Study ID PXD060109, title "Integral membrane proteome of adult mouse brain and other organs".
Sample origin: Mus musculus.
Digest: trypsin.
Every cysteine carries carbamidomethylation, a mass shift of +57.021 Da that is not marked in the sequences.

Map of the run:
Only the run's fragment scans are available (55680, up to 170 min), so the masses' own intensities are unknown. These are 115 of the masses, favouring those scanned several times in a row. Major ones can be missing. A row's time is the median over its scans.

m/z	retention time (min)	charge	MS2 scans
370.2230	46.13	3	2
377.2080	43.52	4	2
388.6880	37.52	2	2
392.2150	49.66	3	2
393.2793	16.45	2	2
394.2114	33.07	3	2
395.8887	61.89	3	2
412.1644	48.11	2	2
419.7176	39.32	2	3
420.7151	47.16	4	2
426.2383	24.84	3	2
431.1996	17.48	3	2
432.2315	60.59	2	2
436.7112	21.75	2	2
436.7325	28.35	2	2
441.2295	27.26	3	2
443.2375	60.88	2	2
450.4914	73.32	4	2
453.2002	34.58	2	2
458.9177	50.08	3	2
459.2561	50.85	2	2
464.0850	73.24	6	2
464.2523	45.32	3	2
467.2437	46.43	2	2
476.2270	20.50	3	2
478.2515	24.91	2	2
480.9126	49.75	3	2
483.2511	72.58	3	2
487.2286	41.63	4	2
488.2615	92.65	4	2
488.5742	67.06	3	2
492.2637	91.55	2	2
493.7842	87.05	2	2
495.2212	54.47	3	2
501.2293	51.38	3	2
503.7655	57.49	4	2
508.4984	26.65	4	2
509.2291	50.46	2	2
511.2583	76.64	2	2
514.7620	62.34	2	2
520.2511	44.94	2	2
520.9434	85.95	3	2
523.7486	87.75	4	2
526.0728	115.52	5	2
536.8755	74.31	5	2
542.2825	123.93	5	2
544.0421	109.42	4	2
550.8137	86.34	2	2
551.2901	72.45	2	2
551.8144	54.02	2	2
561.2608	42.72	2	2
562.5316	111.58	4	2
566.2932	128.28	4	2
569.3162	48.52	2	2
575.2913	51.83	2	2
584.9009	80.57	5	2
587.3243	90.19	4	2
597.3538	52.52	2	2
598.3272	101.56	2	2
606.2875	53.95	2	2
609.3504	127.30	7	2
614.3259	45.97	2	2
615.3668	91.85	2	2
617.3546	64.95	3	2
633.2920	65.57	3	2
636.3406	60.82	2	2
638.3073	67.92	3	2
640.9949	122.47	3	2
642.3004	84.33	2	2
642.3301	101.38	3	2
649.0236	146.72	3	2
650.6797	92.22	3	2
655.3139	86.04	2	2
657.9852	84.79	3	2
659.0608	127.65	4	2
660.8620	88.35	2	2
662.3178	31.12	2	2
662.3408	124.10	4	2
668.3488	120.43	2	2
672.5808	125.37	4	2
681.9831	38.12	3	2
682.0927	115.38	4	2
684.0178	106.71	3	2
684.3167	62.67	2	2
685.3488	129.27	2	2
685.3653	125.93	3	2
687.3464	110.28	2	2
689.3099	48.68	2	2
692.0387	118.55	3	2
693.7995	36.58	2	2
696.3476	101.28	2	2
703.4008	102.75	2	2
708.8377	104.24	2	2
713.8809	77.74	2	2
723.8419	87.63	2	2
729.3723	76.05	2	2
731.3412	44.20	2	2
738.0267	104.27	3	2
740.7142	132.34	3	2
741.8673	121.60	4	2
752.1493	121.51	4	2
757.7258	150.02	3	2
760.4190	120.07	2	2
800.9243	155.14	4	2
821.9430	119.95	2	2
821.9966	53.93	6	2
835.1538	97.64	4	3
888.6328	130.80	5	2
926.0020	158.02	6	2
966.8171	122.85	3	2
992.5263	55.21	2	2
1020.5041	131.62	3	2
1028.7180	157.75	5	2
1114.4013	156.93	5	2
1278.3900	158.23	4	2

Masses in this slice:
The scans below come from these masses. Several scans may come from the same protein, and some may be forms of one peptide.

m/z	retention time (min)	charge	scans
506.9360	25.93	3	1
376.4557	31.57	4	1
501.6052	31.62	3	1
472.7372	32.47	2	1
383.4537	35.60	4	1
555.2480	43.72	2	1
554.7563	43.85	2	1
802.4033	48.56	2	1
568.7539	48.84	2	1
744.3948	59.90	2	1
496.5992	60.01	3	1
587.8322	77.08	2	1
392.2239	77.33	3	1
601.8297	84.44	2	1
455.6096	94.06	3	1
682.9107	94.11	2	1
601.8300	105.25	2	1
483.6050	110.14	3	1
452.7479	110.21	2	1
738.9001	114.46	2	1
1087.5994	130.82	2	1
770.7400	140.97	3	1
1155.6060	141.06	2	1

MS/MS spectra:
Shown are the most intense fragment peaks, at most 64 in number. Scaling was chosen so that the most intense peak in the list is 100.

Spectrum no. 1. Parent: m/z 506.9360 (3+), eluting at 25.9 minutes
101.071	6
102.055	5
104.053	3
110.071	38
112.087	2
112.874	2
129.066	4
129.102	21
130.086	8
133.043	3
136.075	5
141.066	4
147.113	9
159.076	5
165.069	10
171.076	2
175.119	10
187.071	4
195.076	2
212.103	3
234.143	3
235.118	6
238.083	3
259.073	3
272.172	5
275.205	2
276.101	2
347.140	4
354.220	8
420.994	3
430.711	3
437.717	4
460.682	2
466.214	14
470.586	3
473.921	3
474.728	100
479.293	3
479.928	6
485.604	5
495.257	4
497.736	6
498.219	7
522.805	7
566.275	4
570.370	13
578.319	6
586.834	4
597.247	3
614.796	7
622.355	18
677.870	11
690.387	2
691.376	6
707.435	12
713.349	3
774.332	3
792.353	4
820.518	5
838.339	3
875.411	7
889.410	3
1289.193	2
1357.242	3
Sequence: M[+15.9949]QAQSHLHGIKPR 99%
Source protein: Mitochondrial brown fat uncoupling protein 1 (Ucp1, P12242)
Assignments:
| m/z | ion |
|---|---|
| 101.071 | imm. Q |
| 104.053 | imm. M |
| 110.071 | imm. H |
| 112.087 | imm. R-NH3 |
| 175.119 | y1 |
| 212.103 | b2-CH4SO |
| 259.073 | b2-NH3 |
| 272.172 | y2 |
| 276.101 | b2 |
| 347.140 | b3 |
| 354.220 | y6++ |
| 466.214 | b8-H2O++ |
| 479.293 | y8++ |
| 485.604 | parent-CH4SO+++ |
| 522.805 | y9++ |
| 570.370 | y5 |
| 578.319 | y10-NH3++ |
| 586.834 | y10++ |
| 622.355 | y11++ |
| 677.870 | y12-NH3++ |
| 707.435 | y6 |
| 820.518 | y7 |

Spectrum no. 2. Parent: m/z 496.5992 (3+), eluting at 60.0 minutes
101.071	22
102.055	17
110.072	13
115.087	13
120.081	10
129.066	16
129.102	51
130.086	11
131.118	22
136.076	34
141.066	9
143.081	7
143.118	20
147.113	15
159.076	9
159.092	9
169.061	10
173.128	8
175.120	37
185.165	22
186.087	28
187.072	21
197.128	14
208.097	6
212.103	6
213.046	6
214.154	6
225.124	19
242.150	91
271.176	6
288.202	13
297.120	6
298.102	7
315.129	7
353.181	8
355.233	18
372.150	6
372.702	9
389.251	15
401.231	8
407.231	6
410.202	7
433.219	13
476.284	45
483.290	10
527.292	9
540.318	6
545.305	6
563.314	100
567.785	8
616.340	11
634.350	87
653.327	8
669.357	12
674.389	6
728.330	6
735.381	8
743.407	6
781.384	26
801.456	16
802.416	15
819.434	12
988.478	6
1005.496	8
Sequence: LQIQGEGQASSTIR 99%
Source protein: Mitochondrial brown fat uncoupling protein 1 (Ucp1, P12242)
Assignments:
| m/z | ion |
|---|---|
| 101.071 | imm. Q |
| 102.055 | imm. E |
| 141.066 | internal AS-H2O |
| 159.076 | internal AS |
| 169.061 | internal GE-H2O |
| 175.120 | y1 |
| 186.087 | internal QG |
| 187.072 | internal GE |
| 214.154 | a2 |
| 225.124 | b2-NH3 |
| 242.150 | b2 |
| 271.176 | y2-NH3 |
| 288.202 | y2 |
| 297.120 | internal QGE-H2O |
| 315.129 | internal QGE |
| 355.233 | b3 |
| 372.150 | internal QGEG |
| 372.702 | y7-H2O++ |
| 389.251 | y3 |
| 476.284 | y4 |
| 483.290 | b4 |
| 540.318 | b5 |
| 545.305 | y5-H2O |
| 563.314 | y5 |
| 616.340 | y6-H2O |
| 634.350 | y6 |
| 669.357 | b6 |
| 802.416 | y8-NH3 |
| 819.434 | y8 |
| 988.478 | y10-NH3 |
| 1005.496 | y10 |

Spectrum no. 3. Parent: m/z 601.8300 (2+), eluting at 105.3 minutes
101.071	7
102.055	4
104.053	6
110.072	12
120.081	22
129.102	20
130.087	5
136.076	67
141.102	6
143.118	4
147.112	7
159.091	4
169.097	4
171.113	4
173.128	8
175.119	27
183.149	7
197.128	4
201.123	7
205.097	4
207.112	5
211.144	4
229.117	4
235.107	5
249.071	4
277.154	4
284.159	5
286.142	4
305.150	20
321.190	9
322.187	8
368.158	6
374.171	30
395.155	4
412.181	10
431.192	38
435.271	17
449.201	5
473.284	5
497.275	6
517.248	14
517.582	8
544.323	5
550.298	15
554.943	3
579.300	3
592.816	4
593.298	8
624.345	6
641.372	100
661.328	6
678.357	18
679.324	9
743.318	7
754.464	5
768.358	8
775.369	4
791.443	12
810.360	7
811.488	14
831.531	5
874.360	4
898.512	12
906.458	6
Sequence: [+27.9949]-LYSGLPAGIQR 90%
Source protein: Mitochondrial brown fat uncoupling protein 1 (Ucp1, P12242)
Assignments:
| m/z | ion |
|---|---|
| 101.071 | imm. Q |
| 136.076 | imm. Y |
| 141.102 | internal PA-CO |
| 143.118 | internal GL-CO |
| 169.097 | internal PA |
| 171.113 | internal GL |
| 175.119 | y1 |
| 183.149 | internal LP-CO |
| 211.144 | internal LP |
| 277.154 | a2 |
| 305.150 | b2 |
| 321.190 | y6++ |
| 374.171 | b3-H2O |
| 431.192 | b4-H2O |
| 449.201 | b4 |
| 473.284 | y4 |
| 544.323 | y5 |
| 624.345 | y6-NH3 |
| 641.372 | y6 |
| 754.464 | y7 |
| 811.488 | y8 |
| 898.512 | y9 |

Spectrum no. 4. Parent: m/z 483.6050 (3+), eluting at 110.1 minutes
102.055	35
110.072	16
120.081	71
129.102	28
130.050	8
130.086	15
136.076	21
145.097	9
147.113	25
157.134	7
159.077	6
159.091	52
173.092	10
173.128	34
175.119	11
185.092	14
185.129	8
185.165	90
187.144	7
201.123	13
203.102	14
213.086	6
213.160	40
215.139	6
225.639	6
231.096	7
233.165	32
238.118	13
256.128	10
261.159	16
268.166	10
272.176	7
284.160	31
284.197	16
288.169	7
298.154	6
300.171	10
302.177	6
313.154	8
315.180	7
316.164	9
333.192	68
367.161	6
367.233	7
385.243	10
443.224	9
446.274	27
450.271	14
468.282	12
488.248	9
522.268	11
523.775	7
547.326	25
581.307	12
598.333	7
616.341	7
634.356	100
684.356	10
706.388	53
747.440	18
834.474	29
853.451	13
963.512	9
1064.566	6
Sequence: VIATTESLSTLWK 99%
Source protein: Mitochondrial brown fat uncoupling protein 1 (Ucp1, P12242)
Assignments:
| m/z | ion |
|---|---|
| 102.055 | imm. E |
| 129.102 | y1-H2O |
| 130.086 | y1-NH3 |
| 145.097 | internal AT-CO |
| 147.113 | y1 |
| 157.134 | internal IA-CO |
| 159.091 | imm. W |
| 173.092 | internal AT |
| 173.128 | internal SL-CO |
| 185.092 | internal TT-H2O |
| 185.129 | internal IA |
| 185.165 | a2 |
| 187.144 | internal TL-CO |
| 201.123 | internal SL |
| 203.102 | internal TT |
| 213.086 | internal TE-H2O |
| 213.160 | b2 |
| 215.139 | internal TL |
| 231.096 | internal TE |
| 272.176 | internal LW-CO |
| 284.197 | b3 |
| 300.171 | internal LW |
| 315.180 | y2-H2O |
| 316.164 | y2-NH3 |
| 333.192 | y2 |
| 367.233 | b4-H2O |
| 385.243 | b4 |
| 446.274 | y3 |
| 468.282 | b5-H2O |
| 488.248 | internal STLW |
| 523.775 | y9-H2O++ |
| 547.326 | y4 |
| 616.341 | y5-H2O |
| 634.356 | y5 |
| 684.356 | b7-H2O |
| 747.440 | y6 |
| 834.474 | y7 |
| 963.512 | y8 |
| 1064.566 | y9 |

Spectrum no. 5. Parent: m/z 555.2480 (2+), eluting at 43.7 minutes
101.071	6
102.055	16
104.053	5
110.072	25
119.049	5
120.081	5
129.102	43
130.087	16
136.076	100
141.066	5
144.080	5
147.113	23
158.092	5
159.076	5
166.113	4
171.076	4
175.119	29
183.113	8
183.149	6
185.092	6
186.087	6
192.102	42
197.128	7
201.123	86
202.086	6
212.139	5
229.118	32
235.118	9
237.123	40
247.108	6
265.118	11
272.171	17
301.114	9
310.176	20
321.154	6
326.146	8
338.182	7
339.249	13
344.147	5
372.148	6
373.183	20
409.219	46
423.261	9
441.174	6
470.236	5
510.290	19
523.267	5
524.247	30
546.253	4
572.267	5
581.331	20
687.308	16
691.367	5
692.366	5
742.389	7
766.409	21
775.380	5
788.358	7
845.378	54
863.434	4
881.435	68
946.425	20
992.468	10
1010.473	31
Sequence: YTGTYN[+0.9840]AYR 99%
Source protein: Mitochondrial brown fat uncoupling protein 1 (Ucp1, P12242)
Assignments:
| m/z | ion |
|---|---|
| 136.076 | imm. Y |
| 158.092 | y1-NH3 |
| 175.119 | y1 |
| 237.123 | a2 |
| 247.108 | b2-H2O |
| 265.118 | b2 |
| 321.154 | y2-NH3 |
| 338.182 | y2 |
| 409.219 | y3 |
| 524.247 | y4 |
| 687.308 | y5 |
| 788.358 | y6 |
| 845.378 | y7 |
| 946.425 | y8 |

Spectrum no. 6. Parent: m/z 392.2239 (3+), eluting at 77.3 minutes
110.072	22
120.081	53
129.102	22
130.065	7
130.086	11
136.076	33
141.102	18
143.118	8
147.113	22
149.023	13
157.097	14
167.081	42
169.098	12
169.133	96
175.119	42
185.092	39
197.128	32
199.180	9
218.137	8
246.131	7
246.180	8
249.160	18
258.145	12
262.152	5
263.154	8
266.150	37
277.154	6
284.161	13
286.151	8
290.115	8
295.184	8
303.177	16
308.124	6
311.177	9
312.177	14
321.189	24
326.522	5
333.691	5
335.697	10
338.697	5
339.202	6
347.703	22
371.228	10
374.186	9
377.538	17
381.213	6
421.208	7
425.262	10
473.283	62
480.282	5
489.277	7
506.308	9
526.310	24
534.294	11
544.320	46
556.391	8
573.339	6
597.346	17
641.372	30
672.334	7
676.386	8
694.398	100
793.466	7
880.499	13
Compared with scan 3, the neutral mass is about 28.00 Da lighter. Recurring here: that scan's y1, y4, y5, y6 and y6++. Moved by the same mass: scan 3's b2 to 277.154, b4 to 421.208.
Sequence: LYSGLPAGIQR 99%
Source protein: Mitochondrial brown fat uncoupling protein 1 (Ucp1, P12242)
Assignments:
| m/z | ion |
|---|---|
| 136.076 | imm. Y |
| 175.119 | y1 |
| 249.160 | a2 |
| 258.145 | internal SGL |
| 277.154 | b2 |
| 286.151 | y2-NH3 |
| 290.115 | internal YSG-H2O |
| 303.177 | y2 |
| 308.124 | internal YSG |
| 321.189 | y6++ |
| 339.202 | internal GLPA |
| 421.208 | b4 |
| 473.283 | y4 |
| 534.294 | b5 |
| 544.320 | y5 |
| 641.372 | y6 |
| 880.499 | y9-H2O |

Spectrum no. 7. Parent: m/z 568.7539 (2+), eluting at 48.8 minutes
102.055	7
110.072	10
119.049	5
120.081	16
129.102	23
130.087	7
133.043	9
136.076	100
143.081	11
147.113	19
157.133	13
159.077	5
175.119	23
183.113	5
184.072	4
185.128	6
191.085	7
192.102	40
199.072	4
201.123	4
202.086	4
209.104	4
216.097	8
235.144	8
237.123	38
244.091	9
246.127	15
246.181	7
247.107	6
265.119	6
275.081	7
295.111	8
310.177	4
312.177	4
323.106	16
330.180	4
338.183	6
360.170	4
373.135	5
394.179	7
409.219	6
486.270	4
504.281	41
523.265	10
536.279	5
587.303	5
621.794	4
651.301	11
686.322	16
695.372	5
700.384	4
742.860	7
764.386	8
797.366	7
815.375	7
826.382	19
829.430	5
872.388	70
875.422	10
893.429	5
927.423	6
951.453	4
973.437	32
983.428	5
Compared with scan 5, this peptide measures about 27.01 Da heavier. Recurring here: that scan's b2, y1, y2 and y3. Shifted by that mass: scan 5's y6 to 815.375, y7 to 872.388, y8 to 973.437.
Sequence: YTGT[+27.9949]YNAYR 90%
Source protein: Mitochondrial brown fat uncoupling protein 1 (Ucp1, P12242)
Assignments:
| m/z | ion |
|---|---|
| 136.076 | imm. Y |
| 159.077 | internal TG |
| 175.119 | y1 |
| 237.123 | a2 |
| 247.107 | b2-H2O |
| 265.119 | b2 |
| 338.183 | y2 |
| 409.219 | y3 |
| 523.265 | y4 |
| 686.322 | y5 |
| 797.366 | y6-H2O |
| 815.375 | y6 |
| 872.388 | y7 |
| 973.437 | y8 |

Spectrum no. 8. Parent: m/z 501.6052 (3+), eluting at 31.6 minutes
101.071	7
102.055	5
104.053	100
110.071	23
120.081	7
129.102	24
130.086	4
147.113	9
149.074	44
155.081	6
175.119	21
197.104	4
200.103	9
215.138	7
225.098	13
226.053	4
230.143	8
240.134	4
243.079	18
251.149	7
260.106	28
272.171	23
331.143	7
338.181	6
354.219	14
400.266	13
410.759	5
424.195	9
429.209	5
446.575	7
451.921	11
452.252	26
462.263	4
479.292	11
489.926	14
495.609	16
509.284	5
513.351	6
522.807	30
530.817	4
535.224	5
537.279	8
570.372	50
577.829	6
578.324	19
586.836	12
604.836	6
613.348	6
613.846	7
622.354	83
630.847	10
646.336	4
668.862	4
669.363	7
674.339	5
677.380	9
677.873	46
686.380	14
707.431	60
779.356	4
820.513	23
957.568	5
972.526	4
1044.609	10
Against scan 1, this peptide measures about 15.99 Da lighter. The peaks in common include that scan's y5, y6, y6++, y7, y8++, y9++, y10++ and y11++. Moved by the same mass: scan 1's b2 to 260.106, b3 to 331.143.
Sequence: MQAQSHLHGIKPR 99%
Source protein: Mitochondrial brown fat uncoupling protein 1 (Ucp1, P12242)
Assignments:
| m/z | ion |
|---|---|
| 101.071 | imm. Q |
| 104.053 | imm. M |
| 110.071 | imm. H |
| 175.119 | y1 |
| 197.104 | internal SH-CO |
| 200.103 | internal QA |
| 225.098 | internal SH |
| 243.079 | b2-NH3 |
| 251.149 | internal HL |
| 260.106 | b2 |
| 272.171 | y2 |
| 331.143 | b3 |
| 338.181 | internal SHL |
| 354.219 | y6++ |
| 400.266 | y3 |
| 410.759 | y7++ |
| 424.195 | internal AQSH |
| 479.292 | y8++ |
| 513.351 | y4 |
| 522.807 | y9++ |
| 570.372 | y5 |
| 577.829 | y10-H2O++ |
| 578.324 | y10-NH3++ |
| 586.836 | y10++ |
| 613.348 | y11-H2O++ |
| 613.846 | y11-NH3++ |
| 622.354 | y11++ |
| 677.380 | y12-H2O++ |
| 677.873 | y12-NH3++ |
| 686.380 | y12++ |
| 707.431 | y6 |
| 779.356 | b7-NH3 |
| 820.513 | y7 |
| 957.568 | y8 |
| 1044.609 | y9 |

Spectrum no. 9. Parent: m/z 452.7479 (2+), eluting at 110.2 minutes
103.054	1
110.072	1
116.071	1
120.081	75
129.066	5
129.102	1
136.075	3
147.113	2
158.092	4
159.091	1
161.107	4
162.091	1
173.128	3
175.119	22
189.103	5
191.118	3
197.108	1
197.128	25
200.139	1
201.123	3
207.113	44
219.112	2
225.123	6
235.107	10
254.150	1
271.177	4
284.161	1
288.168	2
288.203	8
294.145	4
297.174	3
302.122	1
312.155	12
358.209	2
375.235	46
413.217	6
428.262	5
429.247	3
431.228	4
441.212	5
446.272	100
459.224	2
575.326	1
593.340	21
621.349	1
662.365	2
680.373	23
Sequence: [-17.0265]-QISFASLR 99%
Source protein: Mitochondrial brown fat uncoupling protein 1 (Ucp1, P12242)
Assignments:
| m/z | ion |
|---|---|
| 120.081 | imm. F |
| 158.092 | y1-NH3 |
| 173.128 | internal IS-CO |
| 175.119 | y1 |
| 191.118 | internal FA-CO |
| 197.128 | a2 |
| 201.123 | internal IS |
| 207.113 | b2-H2O |
| 219.112 | internal FA |
| 225.123 | b2 |
| 235.107 | internal SF |
| 271.177 | y2-NH3 |
| 284.161 | a3 |
| 288.168 | y5-H2O++ |
| 288.203 | y2 |
| 294.145 | b3-H2O |
| 297.174 | y5++ |
| 312.155 | b3 |
| 358.209 | y3-NH3 |
| 375.235 | y3 |
| 428.262 | y4-H2O |
| 429.247 | y4-NH3 |
| 431.228 | a4 |
| 441.212 | b4-H2O |
| 446.272 | y4 |
| 459.224 | b4 |
| 575.326 | y5-H2O |
| 593.340 | y5 |
| 662.365 | y6-H2O |
| 680.373 | y6 |

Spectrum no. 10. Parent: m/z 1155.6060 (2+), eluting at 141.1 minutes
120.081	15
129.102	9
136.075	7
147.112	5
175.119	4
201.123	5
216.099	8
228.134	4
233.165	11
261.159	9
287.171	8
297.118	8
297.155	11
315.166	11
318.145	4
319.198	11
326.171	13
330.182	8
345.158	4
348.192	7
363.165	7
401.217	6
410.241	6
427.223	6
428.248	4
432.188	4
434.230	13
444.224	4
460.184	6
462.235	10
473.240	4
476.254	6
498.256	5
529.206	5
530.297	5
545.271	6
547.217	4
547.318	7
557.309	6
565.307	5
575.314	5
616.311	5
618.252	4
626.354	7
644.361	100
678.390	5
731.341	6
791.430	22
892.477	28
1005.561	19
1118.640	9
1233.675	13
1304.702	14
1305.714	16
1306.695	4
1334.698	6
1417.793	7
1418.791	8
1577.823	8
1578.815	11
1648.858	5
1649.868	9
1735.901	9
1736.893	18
Sequence: IFSAGVSACLADIITFPLDTAK 99%
Source protein: Mitochondrial brown fat uncoupling protein 1 (Ucp1, P12242)
Assignments:
| m/z | ion |
|---|---|
| 120.081 | imm. F |
| 129.102 | y1-H2O |
| 147.112 | y1 |
| 201.123 | y2-NH3 |
| 216.099 | internal SAG |
| 228.134 | internal AGV |
| 233.165 | a2 |
| 261.159 | b2 |
| 315.166 | internal SAGV |
| 319.198 | y3 |
| 326.171 | internal PLD |
| 330.182 | b3-H2O |
| 345.158 | internal ACL |
| 348.192 | b3 |
| 363.165 | internal FSAG |
| 401.217 | b4-H2O |
| 432.188 | internal SACL |
| 434.230 | y4 |
| 460.184 | internal CLAD |
| 473.240 | internal FPLD |
| 476.254 | b5 |
| 498.256 | internal PLDTA |
| 557.309 | b6-H2O |
| 575.314 | b6 |
| 626.354 | y6-H2O |
| 644.361 | y6 |
| 791.430 | y7 |
| 892.477 | y8 |
| 1005.561 | y9 |
| 1118.640 | y10 |
| 1233.675 | y11 |
| 1304.702 | y12 |
| 1305.714 | y12 M+1 |
| 1417.793 | y13 |
| 1418.791 | y13 M+1 |
| 1577.823 | y14 |
| 1578.815 | y14 M+1 |
| 1648.858 | y15 |
| 1649.868 | y15 M+1 |
| 1735.901 | y16 |
| 1736.893 | y16 M+1 |

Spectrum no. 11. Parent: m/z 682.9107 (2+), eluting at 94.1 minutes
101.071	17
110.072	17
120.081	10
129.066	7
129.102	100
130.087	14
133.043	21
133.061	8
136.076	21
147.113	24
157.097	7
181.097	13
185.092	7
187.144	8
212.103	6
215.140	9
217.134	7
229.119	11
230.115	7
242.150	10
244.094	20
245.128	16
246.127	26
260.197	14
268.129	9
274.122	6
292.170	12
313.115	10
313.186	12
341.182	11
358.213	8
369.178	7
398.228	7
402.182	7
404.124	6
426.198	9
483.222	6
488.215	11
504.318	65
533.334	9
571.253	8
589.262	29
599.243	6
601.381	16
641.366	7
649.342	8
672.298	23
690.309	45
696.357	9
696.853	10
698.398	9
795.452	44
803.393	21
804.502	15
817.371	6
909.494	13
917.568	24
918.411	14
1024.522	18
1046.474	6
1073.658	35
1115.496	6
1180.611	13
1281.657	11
Sequence: YKGVLGTITTLAK 90%
Source protein: Mitochondrial brown fat uncoupling protein 1 (Ucp1, P12242)
Assignments:
| m/z | ion |
|---|---|
| 129.102 | y1-H2O |
| 130.087 | y1-NH3 |
| 136.076 | imm. Y |
| 147.113 | y1 |
| 292.170 | b2 |
| 533.334 | y5 |
| 601.381 | y12++ |
| 917.568 | y9 |
| 1073.658 | y11 |

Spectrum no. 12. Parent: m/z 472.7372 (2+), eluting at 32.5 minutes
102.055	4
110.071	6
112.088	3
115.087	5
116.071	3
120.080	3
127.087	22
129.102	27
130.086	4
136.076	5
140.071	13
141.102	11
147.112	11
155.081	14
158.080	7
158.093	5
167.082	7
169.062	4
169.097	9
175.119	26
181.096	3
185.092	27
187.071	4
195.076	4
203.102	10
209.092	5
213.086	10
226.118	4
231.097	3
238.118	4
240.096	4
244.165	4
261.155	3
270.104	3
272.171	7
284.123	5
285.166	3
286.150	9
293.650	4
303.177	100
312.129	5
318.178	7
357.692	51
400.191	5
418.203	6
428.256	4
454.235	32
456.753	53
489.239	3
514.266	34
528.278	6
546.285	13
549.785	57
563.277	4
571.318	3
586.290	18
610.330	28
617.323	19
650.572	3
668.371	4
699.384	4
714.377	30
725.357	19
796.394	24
Sequence: ETPAS[+27.9949]LGNK 90%
Source protein: Mitochondrial brown fat uncoupling protein 1 (Ucp1, P12242)
Assignments:
| m/z | ion |
|---|---|
| 102.055 | a1 |
| 129.102 | y1-H2O |
| 130.086 | y1-NH3 |
| 147.112 | y1 |
| 203.102 | a2 |
| 213.086 | b2-H2O |
| 231.097 | b2 |
| 261.155 | y2 |
| 284.123 | internal PAS[+27.9949] |
| 318.178 | y3 |
| 357.692 | y7++ |
| 528.278 | y5-H2O |
| 546.285 | y5 |
| 617.323 | y6 |
| 714.377 | y7 |

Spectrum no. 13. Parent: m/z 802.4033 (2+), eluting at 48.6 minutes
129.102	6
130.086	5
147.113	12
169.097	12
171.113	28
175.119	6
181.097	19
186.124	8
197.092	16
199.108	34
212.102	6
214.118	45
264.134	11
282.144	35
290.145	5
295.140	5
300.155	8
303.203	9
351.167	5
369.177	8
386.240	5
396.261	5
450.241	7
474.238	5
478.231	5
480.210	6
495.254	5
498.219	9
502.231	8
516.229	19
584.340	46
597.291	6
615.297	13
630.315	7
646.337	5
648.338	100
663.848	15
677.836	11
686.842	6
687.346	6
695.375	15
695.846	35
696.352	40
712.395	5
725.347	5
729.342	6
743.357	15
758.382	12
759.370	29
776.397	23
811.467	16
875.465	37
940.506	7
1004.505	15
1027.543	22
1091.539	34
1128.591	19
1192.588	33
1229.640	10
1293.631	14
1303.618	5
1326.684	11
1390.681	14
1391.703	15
Sequence: VNPTTSEVQPTM[+15.9949]GVK 99%
Source protein: Mitochondrial brown fat uncoupling protein 1 (Ucp1, P12242)
Assignments:
| m/z | ion |
|---|---|
| 129.102 | y1-H2O |
| 130.086 | y1-NH3 |
| 147.113 | y1 |
| 171.113 | internal PT-CO |
| 181.097 | internal PT-H2O |
| 186.124 | a2 |
| 197.092 | b2-NH3 |
| 199.108 | internal PT |
| 212.102 | internal NP |
| 214.118 | b2 |
| 282.144 | internal PTT-H2O |
| 300.155 | internal PTT |
| 303.203 | y3 |
| 386.240 | y4-CH4SO |
| 450.241 | y4 |
| 495.254 | b5-H2O |
| 502.231 | internal PTM[+15.9949]GV |
| 516.229 | internal PTTSE |
| 584.340 | y6-CH4SO |
| 615.297 | internal PTTSEV |
| 648.338 | y6 |
| 663.848 | y13-CH4SO++ |
| 686.842 | y13-H2O++ |
| 687.346 | y13-H2O++ M+1 |
| 695.846 | y13++ |
| 696.352 | y13++ M+1 |
| 712.395 | y7-CH4SO |
| 729.342 | b7 |
| 758.382 | y7-H2O |
| 759.370 | y7-NH3 |
| 776.397 | y7 |
| 811.467 | y8-CH4SO |
| 875.465 | y8 |
| 940.506 | y9-CH4SO |
| 1004.505 | y9 |
| 1027.543 | y10-CH4SO |
| 1091.539 | y10 |
| 1128.591 | y11-CH4SO |
| 1192.588 | y11 |
| 1229.640 | y12-CH4SO |
| 1293.631 | y12 |
| 1326.684 | y13-CH4SO |
| 1390.681 | y13 |

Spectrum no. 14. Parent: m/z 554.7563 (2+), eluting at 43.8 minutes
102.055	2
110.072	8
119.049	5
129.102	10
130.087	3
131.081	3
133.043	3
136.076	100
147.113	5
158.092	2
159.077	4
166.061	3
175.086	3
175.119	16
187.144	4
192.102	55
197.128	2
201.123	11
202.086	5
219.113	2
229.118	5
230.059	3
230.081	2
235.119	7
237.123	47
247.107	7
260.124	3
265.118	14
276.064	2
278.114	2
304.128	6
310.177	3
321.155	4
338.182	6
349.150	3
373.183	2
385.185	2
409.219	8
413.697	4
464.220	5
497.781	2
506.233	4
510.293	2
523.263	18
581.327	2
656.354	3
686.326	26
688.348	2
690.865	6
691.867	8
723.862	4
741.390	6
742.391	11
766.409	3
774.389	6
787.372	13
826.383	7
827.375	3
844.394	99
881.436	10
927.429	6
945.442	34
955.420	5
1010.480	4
Compared with scan 5, this peptide measures about 0.98 Da lighter. Recurring here: scan 5's b2, y1, y2 and y3. Shifted by that mass: scan 5's y4 to 523.263, y5 to 686.326, y6 to 787.372, y7 to 844.394, y8 to 945.442.
Sequence: YTGTYNAYR 99%
Source protein: Mitochondrial brown fat uncoupling protein 1 (Ucp1, P12242)
Assignments:
| m/z | ion |
|---|---|
| 131.081 | internal TG-CO |
| 136.076 | imm. Y |
| 158.092 | y1-NH3 |
| 159.077 | internal TG |
| 175.119 | y1 |
| 237.123 | a2 |
| 247.107 | b2-H2O |
| 260.124 | internal TGT |
| 265.118 | b2 |
| 278.114 | internal YN |
| 304.128 | b3-H2O |
| 321.155 | y2-NH3 |
| 338.182 | y2 |
| 349.150 | internal YNA |
| 385.185 | y6-H2O++ |
| 409.219 | y3 |
| 413.697 | y7-H2O++ |
| 464.220 | y8-H2O++ |
| 506.233 | y4-NH3 |
| 523.263 | y4 |
| 686.326 | y5 |
| 787.372 | y6 |
| 826.383 | y7-H2O |
| 827.375 | y7-NH3 |
| 844.394 | y7 |
| 927.429 | y8-H2O |
| 945.442 | y8 |
Looks chimeric with: VEDGQASLYK, charge 2, m/z 555.28; its peaks: y1 147.113, b2 229.118, y2 310.177, y4 510.293, y5 581.327, y7 766.409, y8 881.436, y9 1010.480

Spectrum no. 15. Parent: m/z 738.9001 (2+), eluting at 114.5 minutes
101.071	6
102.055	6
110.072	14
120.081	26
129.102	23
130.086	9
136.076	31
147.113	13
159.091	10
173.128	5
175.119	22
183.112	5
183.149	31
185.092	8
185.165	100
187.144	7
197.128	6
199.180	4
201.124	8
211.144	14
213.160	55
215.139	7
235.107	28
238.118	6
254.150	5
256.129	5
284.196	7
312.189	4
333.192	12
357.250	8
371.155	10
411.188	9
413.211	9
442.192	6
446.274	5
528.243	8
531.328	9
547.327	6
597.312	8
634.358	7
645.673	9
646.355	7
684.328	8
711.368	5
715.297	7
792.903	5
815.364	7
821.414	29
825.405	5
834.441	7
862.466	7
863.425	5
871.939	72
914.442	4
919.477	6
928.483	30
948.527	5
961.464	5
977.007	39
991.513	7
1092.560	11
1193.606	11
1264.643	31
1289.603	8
Relative to scan 4, this peptide measures about 27.99 Da heavier. Shared peaks include scan 4's b2, b3, y1, y2, y3, y4 and y5. Moved by the same mass: scan 4's y7 to 862.466, y8 to 991.513, y9 to 1092.560.
Sequence: VIATTES[+27.9949]LSTLWK 85%
Source protein: Mitochondrial brown fat uncoupling protein 1 (Ucp1, P12242)
Assignments:
| m/z | ion |
|---|---|
| 102.055 | imm. E |
| 129.102 | y1-H2O |
| 130.086 | y1-NH3 |
| 147.113 | y1 |
| 159.091 | imm. W |
| 185.165 | a2 |
| 213.160 | b2 |
| 284.196 | b3 |
| 333.192 | y2 |
| 446.274 | y3 |
| 547.327 | y4 |
| 597.312 | y10++ |
| 634.358 | y5 |
| 862.466 | y7 |
| 991.513 | y8 |
| 1092.560 | y9 |
| 1193.606 | y10 |
| 1264.643 | y11 |

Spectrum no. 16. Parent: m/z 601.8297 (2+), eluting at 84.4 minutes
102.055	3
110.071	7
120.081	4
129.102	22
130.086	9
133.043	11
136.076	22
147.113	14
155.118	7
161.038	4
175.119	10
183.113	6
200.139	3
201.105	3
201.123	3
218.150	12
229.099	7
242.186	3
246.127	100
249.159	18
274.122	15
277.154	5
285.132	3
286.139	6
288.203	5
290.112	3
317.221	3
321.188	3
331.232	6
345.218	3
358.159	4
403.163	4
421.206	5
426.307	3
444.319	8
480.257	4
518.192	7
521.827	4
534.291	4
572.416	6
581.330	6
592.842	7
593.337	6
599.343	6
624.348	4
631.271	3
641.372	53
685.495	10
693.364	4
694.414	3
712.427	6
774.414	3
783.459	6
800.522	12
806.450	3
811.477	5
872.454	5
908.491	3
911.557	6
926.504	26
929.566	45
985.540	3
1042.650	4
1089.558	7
Same precursor as scan 3, but 21 min earlier. A modification may sit on another residue here, which would move the fragments between the two sites. Shared peaks include that scan's y1, y6, y6++ and y8.
Sequence: LYS[+27.9949]GLPAGIQR 90%
Source protein: Mitochondrial brown fat uncoupling protein 1 (Ucp1, P12242)
Assignments:
| m/z | ion |
|---|---|
| 136.076 | imm. Y |
| 175.119 | y1 |
| 249.159 | a2 |
| 277.154 | b2 |
| 286.139 | internal S[+27.9949]GL |
| 321.188 | y6++ |
| 624.348 | y6-NH3 |
| 641.372 | y6 |
| 811.477 | y8 |
| 908.491 | y9-H2O |
| 926.504 | y9 |
| 1089.558 | y10 |

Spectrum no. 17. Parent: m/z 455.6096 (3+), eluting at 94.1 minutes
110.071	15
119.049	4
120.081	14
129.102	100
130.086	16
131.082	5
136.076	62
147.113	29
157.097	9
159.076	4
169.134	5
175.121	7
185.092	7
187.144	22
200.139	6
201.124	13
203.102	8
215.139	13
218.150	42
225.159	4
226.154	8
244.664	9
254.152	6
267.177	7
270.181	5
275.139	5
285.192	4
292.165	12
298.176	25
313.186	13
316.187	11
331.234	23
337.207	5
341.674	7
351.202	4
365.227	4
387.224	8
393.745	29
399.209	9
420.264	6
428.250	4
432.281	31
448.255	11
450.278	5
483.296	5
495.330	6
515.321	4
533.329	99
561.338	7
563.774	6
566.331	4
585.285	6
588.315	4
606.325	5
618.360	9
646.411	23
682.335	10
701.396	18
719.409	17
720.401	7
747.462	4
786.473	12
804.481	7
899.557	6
The same neutral mass as scan 11, at another charge and at about the same time. Recurring here: that scan's b2, y1 and y5.
Sequence: YKGVLGTITTLAK 99%
Source protein: Mitochondrial brown fat uncoupling protein 1 (Ucp1, P12242)
Assignments:
| m/z | ion |
|---|---|
| 129.102 | y1-H2O |
| 130.086 | y1-NH3 |
| 131.082 | internal GT-CO |
| 136.076 | imm. Y |
| 147.113 | y1 |
| 157.097 | internal GV |
| 159.076 | internal GT |
| 185.092 | internal TT-H2O |
| 187.144 | internal TI-CO |
| 200.139 | y2-H2O |
| 201.124 | y2-NH3 |
| 203.102 | internal TT |
| 215.139 | internal TI |
| 218.150 | y2 |
| 270.181 | internal GVL |
| 275.139 | b2-NH3 |
| 285.192 | internal KGV |
| 292.165 | b2 |
| 298.176 | internal TIT-H2O |
| 316.187 | internal TIT |
| 331.234 | y3 |
| 351.202 | b7-H2O++ |
| 365.227 | y7-H2O++ |
| 387.224 | internal TTLA |
| 432.281 | y4 |
| 448.255 | b4 |
| 450.278 | y9-H2O++ |
| 515.321 | y5-H2O |
| 533.329 | y5 |
| 561.338 | b5 |
| 618.360 | b6 |
| 646.411 | y6 |
| 701.396 | b7-H2O |
| 719.409 | b7 |
| 747.462 | y7 |
| 786.473 | y8-H2O |
| 804.481 | y8 |
| 899.557 | y9-H2O |

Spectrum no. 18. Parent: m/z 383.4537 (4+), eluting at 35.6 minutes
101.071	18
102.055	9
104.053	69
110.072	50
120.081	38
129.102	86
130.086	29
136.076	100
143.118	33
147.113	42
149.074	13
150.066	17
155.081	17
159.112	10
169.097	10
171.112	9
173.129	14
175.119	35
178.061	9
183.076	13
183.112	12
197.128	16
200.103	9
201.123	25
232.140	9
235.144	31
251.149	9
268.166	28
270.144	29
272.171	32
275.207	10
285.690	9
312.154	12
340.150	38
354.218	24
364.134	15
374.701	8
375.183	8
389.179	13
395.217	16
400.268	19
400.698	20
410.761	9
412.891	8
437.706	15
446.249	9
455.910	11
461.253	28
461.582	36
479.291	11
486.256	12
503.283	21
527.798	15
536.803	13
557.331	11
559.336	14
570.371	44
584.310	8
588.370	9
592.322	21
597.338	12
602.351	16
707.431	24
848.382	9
Against scan 8, the neutral mass is about 27.99 Da heavier. Recurring here: scan 8's y1, y2, y3, y5, y6, y6++, y7++ and y8++. Moved by the same mass, divided by the ion's charge: scan 8's y9++ to 536.803.
Sequence: MQAQS[+27.9949]HLHGIKPR 60%; [+27.9949]-MQAQSHLHGIKPR 30%
Source protein: Mitochondrial brown fat uncoupling protein 1 (Ucp1, P12242)
Assignments (first sequence):
| m/z | ion |
|---|---|
| 101.071 | imm. Q |
| 104.053 | imm. M |
| 110.072 | imm. H |
| 175.119 | y1 |
| 272.171 | y2 |
| 285.690 | y5++ |
| 340.150 | b9+++ |
| 354.218 | y6++ |
| 400.268 | y3 |
| 410.761 | y7++ |
| 479.291 | y8++ |
| 527.798 | y9-H2O++ |
| 536.803 | y9++ |
| 570.371 | y5 |
| 592.322 | y10-NH3++ |
| 707.431 | y6 |

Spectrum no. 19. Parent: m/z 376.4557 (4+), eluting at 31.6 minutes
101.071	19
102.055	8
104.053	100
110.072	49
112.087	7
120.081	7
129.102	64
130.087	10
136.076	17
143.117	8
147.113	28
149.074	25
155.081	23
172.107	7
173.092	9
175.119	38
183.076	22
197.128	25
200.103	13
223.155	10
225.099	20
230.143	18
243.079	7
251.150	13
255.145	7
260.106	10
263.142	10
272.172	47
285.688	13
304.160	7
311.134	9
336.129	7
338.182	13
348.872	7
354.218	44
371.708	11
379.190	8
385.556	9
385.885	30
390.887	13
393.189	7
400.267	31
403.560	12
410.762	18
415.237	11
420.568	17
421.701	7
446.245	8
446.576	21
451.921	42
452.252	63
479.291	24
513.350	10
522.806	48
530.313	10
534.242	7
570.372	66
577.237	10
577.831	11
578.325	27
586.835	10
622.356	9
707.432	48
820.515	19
The same neutral mass as scan 8, at another charge and at about the same time. The peaks in common include scan 8's y6, y6++, y7, y7++, y8++, y9++, y10++ and y11++.
Sequence: MQAQSHLHGIKPR 99%
Source protein: Mitochondrial brown fat uncoupling protein 1 (Ucp1, P12242)
Assignments:
| m/z | ion |
|---|---|
| 101.071 | imm. Q |
| 104.053 | imm. M |
| 110.072 | imm. H |
| 112.087 | imm. R-NH3 |
| 172.107 | internal QA-CO |
| 175.119 | y1 |
| 200.103 | internal QA |
| 223.155 | internal HL-CO |
| 225.099 | internal SH |
| 243.079 | b2-NH3 |
| 251.150 | internal HL |
| 255.145 | y2-NH3 |
| 260.106 | b2 |
| 272.172 | y2 |
| 285.688 | y5++ |
| 338.182 | internal SHL |
| 348.872 | y9+++ |
| 354.218 | y6++ |
| 400.267 | y3 |
| 410.762 | y7++ |
| 415.237 | y11+++ |
| 479.291 | y8++ |
| 513.350 | y4 |
| 522.806 | y9++ |
| 570.372 | y5 |
| 577.831 | y10-H2O++ |
| 578.325 | y10-NH3++ |
| 586.835 | y10++ |
| 622.356 | y11++ |
| 707.432 | y6 |
| 820.515 | y7 |

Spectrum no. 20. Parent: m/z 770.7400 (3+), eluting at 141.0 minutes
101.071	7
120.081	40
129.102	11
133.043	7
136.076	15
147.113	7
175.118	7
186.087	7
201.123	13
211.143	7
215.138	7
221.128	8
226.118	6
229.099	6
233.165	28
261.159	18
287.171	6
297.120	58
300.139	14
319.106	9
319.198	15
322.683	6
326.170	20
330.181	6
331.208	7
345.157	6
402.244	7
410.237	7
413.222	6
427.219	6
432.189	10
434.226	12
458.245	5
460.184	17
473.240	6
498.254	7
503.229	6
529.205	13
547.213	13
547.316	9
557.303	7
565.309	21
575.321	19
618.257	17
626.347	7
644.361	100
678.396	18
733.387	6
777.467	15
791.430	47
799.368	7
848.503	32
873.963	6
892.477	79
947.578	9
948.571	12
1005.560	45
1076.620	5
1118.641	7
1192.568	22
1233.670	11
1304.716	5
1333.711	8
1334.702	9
The same neutral mass as scan 10, in a different charge state and at about the same time. Shared peaks include that scan's y4, y6, y7, y8, y9, y10, y11 and y12.
Sequence: IFSAGVSACLADIITFPLDTAK 99%
Source protein: Mitochondrial brown fat uncoupling protein 1 (Ucp1, P12242)
Assignments:
| m/z | ion |
|---|---|
| 120.081 | imm. F |
| 129.102 | y1-H2O |
| 133.043 | imm. C(cam) |
| 147.113 | y1 |
| 201.123 | y2-NH3 |
| 211.143 | internal PL |
| 215.138 | internal IT |
| 233.165 | a2 |
| 261.159 | b2 |
| 319.106 | internal SAC |
| 319.198 | y3 |
| 322.683 | y6++ |
| 326.170 | internal PLD |
| 330.181 | b3-H2O |
| 345.157 | internal ACL |
| 427.219 | internal PLDT |
| 432.189 | internal SACL |
| 434.226 | y4 |
| 458.245 | b5-H2O |
| 460.184 | internal CLAD |
| 473.240 | internal FPLD |
| 498.254 | internal PLDTA |
| 557.303 | b6-H2O |
| 575.321 | b6 |
| 626.347 | y6-H2O |
| 644.361 | y6 |
| 733.387 | b8 |
| 791.430 | y7 |
| 892.477 | y8 |
| 1005.560 | y9 |
| 1118.641 | y10 |
| 1192.568 | b12 |
| 1233.670 | y11 |
| 1304.716 | y12 |

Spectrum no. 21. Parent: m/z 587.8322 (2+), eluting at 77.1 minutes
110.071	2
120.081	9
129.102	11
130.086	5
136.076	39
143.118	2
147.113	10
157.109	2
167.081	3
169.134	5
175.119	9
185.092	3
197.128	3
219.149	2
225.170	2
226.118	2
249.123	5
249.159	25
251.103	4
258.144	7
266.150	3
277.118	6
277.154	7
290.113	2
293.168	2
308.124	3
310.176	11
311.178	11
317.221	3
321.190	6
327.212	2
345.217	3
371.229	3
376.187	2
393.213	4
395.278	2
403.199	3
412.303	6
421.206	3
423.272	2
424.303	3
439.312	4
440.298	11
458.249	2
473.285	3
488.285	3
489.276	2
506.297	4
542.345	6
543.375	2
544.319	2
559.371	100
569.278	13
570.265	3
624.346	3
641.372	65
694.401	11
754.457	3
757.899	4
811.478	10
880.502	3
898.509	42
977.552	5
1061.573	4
Same neutral mass as scan 6, in a different charge state and at about the same time. Shared peaks include scan 6's b2, b4, y1, y4, y5, y6 and y6++.
Sequence: LYSGLPAGIQR 99%
Source protein: Mitochondrial brown fat uncoupling protein 1 (Ucp1, P12242)
Assignments:
| m/z | ion |
|---|---|
| 136.076 | imm. Y |
| 157.109 | y1-H2O |
| 175.119 | y1 |
| 226.118 | internal PAG |
| 249.159 | a2 |
| 251.103 | internal YS |
| 258.144 | internal SGL |
| 277.154 | b2 |
| 290.113 | internal YSG-H2O |
| 308.124 | internal YSG |
| 321.190 | y6++ |
| 393.213 | a4 |
| 403.199 | b4-H2O |
| 421.206 | b4 |
| 473.285 | y4 |
| 544.319 | y5 |
| 624.346 | y6-NH3 |
| 641.372 | y6 |
| 754.457 | y7 |
| 811.478 | y8 |
| 880.502 | y9-H2O |
| 898.509 | y9 |
| 1061.573 | y10 |

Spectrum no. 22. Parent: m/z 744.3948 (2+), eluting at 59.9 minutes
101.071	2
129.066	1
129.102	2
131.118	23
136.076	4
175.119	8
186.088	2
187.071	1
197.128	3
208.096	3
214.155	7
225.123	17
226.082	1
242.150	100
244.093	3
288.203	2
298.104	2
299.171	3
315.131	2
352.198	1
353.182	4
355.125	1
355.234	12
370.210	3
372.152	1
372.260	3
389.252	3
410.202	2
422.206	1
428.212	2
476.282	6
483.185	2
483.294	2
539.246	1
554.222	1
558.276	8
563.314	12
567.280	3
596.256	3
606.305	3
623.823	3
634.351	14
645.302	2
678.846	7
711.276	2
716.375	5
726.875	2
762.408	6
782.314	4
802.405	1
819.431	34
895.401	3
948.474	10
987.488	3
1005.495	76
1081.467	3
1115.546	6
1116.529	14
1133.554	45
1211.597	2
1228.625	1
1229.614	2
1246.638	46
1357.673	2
Same neutral mass as scan 2, at another charge and at about the same time. Shared peaks include scan 2's y1, y2, y3, y4, y5, y6, y8 and y10.
Sequence: LQIQGEGQASSTIR 99%
Source protein: Mitochondrial brown fat uncoupling protein 1 (Ucp1, P12242)
Assignments:
| m/z | ion |
|---|---|
| 101.071 | imm. Q |
| 175.119 | y1 |
| 186.088 | internal QG |
| 187.071 | internal GE |
| 214.155 | a2 |
| 225.123 | b2-NH3 |
| 226.082 | internal GEG-H2O |
| 242.150 | b2 |
| 244.093 | internal GEG |
| 288.203 | y2 |
| 299.171 | internal IQG |
| 315.131 | internal QGE |
| 355.234 | b3 |
| 370.210 | internal QIQ |
| 372.152 | internal QGEG |
| 389.252 | y3 |
| 428.212 | internal IQGE |
| 476.282 | y4 |
| 483.294 | b4 |
| 558.276 | y11-H2O++ |
| 563.314 | y5 |
| 567.280 | y11++ |
| 623.823 | y12++ |
| 634.351 | y6 |
| 678.846 | y13-H2O++ |
| 762.408 | y7 |
| 802.405 | y8-NH3 |
| 819.431 | y8 |
| 948.474 | y9 |
| 987.488 | y10-H2O |
| 1005.495 | y10 |
| 1115.546 | y11-H2O |
| 1116.529 | y11-NH3 |
| 1133.554 | y11 |
| 1228.625 | y12-H2O |
| 1229.614 | y12-NH3 |
| 1246.638 | y12 |
| 1357.673 | y13-NH3 |

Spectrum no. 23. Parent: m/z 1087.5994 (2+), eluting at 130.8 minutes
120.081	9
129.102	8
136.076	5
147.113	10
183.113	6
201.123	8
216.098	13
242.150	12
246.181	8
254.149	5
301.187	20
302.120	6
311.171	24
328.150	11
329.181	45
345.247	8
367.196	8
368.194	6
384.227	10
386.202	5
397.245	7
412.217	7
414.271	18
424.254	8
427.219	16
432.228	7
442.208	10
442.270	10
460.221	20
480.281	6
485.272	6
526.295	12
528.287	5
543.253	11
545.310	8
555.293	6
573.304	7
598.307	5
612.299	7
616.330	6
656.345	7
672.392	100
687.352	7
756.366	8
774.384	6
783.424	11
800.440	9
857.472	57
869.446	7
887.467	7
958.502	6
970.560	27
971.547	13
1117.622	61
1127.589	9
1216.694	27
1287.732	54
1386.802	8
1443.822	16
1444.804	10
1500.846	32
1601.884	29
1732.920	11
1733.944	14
Sequence: ISAGLMTGGVAVFIGQPTEVVK 99%
Source protein: Mitochondrial brown fat uncoupling protein 1 (Ucp1, P12242)
Assignments:
| m/z | ion |
|---|---|
| 120.081 | imm. F |
| 129.102 | y1-H2O |
| 147.113 | y1 |
| 183.113 | b2-H2O |
| 201.123 | b2 |
| 216.098 | internal SAG |
| 242.150 | internal AGL |
| 246.181 | y2 |
| 254.149 | b3-H2O |
| 301.187 | a4 |
| 311.171 | b4-H2O |
| 328.150 | internal PTE |
| 329.181 | b4 |
| 345.247 | y3 |
| 414.271 | a5 |
| 424.254 | b5-H2O |
| 427.219 | internal PTEV |
| 442.270 | b5 |
| 545.310 | a6 |
| 555.293 | b6-H2O |
| 573.304 | b6 |
| 656.345 | b7-H2O |
| 672.392 | y6 |
| 783.424 | y7-NH3 |
| 800.440 | y7 |
| 857.472 | y8 |
| 869.446 | b10-H2O |
| 887.467 | b10 |
| 958.502 | b11 |
| 970.560 | y9 |
| 1117.622 | y10 |
| 1216.694 | y11 |
| 1287.732 | y12 |
| 1386.802 | y13 |
| 1443.822 | y14 |
| 1500.846 | y15 |
| 1601.884 | y16 |
| 1732.920 | y17 |

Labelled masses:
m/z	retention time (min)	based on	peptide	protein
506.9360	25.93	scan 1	M[+15.9949]QAQSHLHGIKPR	Ucp1
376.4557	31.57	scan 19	MQAQSHLHGIKPR	Ucp1
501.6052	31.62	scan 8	MQAQSHLHGIKPR	Ucp1
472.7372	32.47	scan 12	ETPAS[+27.9949]LGNK	Ucp1
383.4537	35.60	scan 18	MQAQS[+27.9949]HLHGIKPR (site uncertain)	Ucp1
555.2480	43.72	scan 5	YTGTYN[+0.9840]AYR	Ucp1
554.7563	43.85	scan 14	YTGTYNAYR	Ucp1
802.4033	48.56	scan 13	VNPTTSEVQPTM[+15.9949]GVK	Ucp1
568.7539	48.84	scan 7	YTGT[+27.9949]YNAYR	Ucp1
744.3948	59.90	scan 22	LQIQGEGQASSTIR	Ucp1
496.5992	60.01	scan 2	LQIQGEGQASSTIR	Ucp1
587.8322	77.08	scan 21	LYSGLPAGIQR	Ucp1
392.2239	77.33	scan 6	LYSGLPAGIQR	Ucp1
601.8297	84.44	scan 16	LYS[+27.9949]GLPAGIQR	Ucp1
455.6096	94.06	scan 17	YKGVLGTITTLAK	Ucp1
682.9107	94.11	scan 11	YKGVLGTITTLAK	Ucp1
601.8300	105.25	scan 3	[+27.9949]-LYSGLPAGIQR	Ucp1
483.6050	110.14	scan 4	VIATTESLSTLWK	Ucp1
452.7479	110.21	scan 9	[-17.0265]-QISFASLR	Ucp1
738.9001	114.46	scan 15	VIATTES[+27.9949]LSTLWK	Ucp1
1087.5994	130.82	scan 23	ISAGLMTGGVAVFIGQPTEVVK	Ucp1
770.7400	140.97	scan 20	IFSAGVSACLADIITFPLDTAK	Ucp1
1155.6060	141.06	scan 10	IFSAGVSACLADIITFPLDTAK	Ucp1

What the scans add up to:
- Scans 1, 2, 3, 4, 5, 6, 7, 8, 9, 10, 11, 12, 13, 14, 15, 16, 17, 18, 19, 20, 21, 22 and 23: 11 peptides of Mitochondrial brown fat uncoupling protein 1 (Ucp1, P12242). These scans cover residues 2-38, 41-67, 74-92, 108-138 and 141-175 of its 307 residues.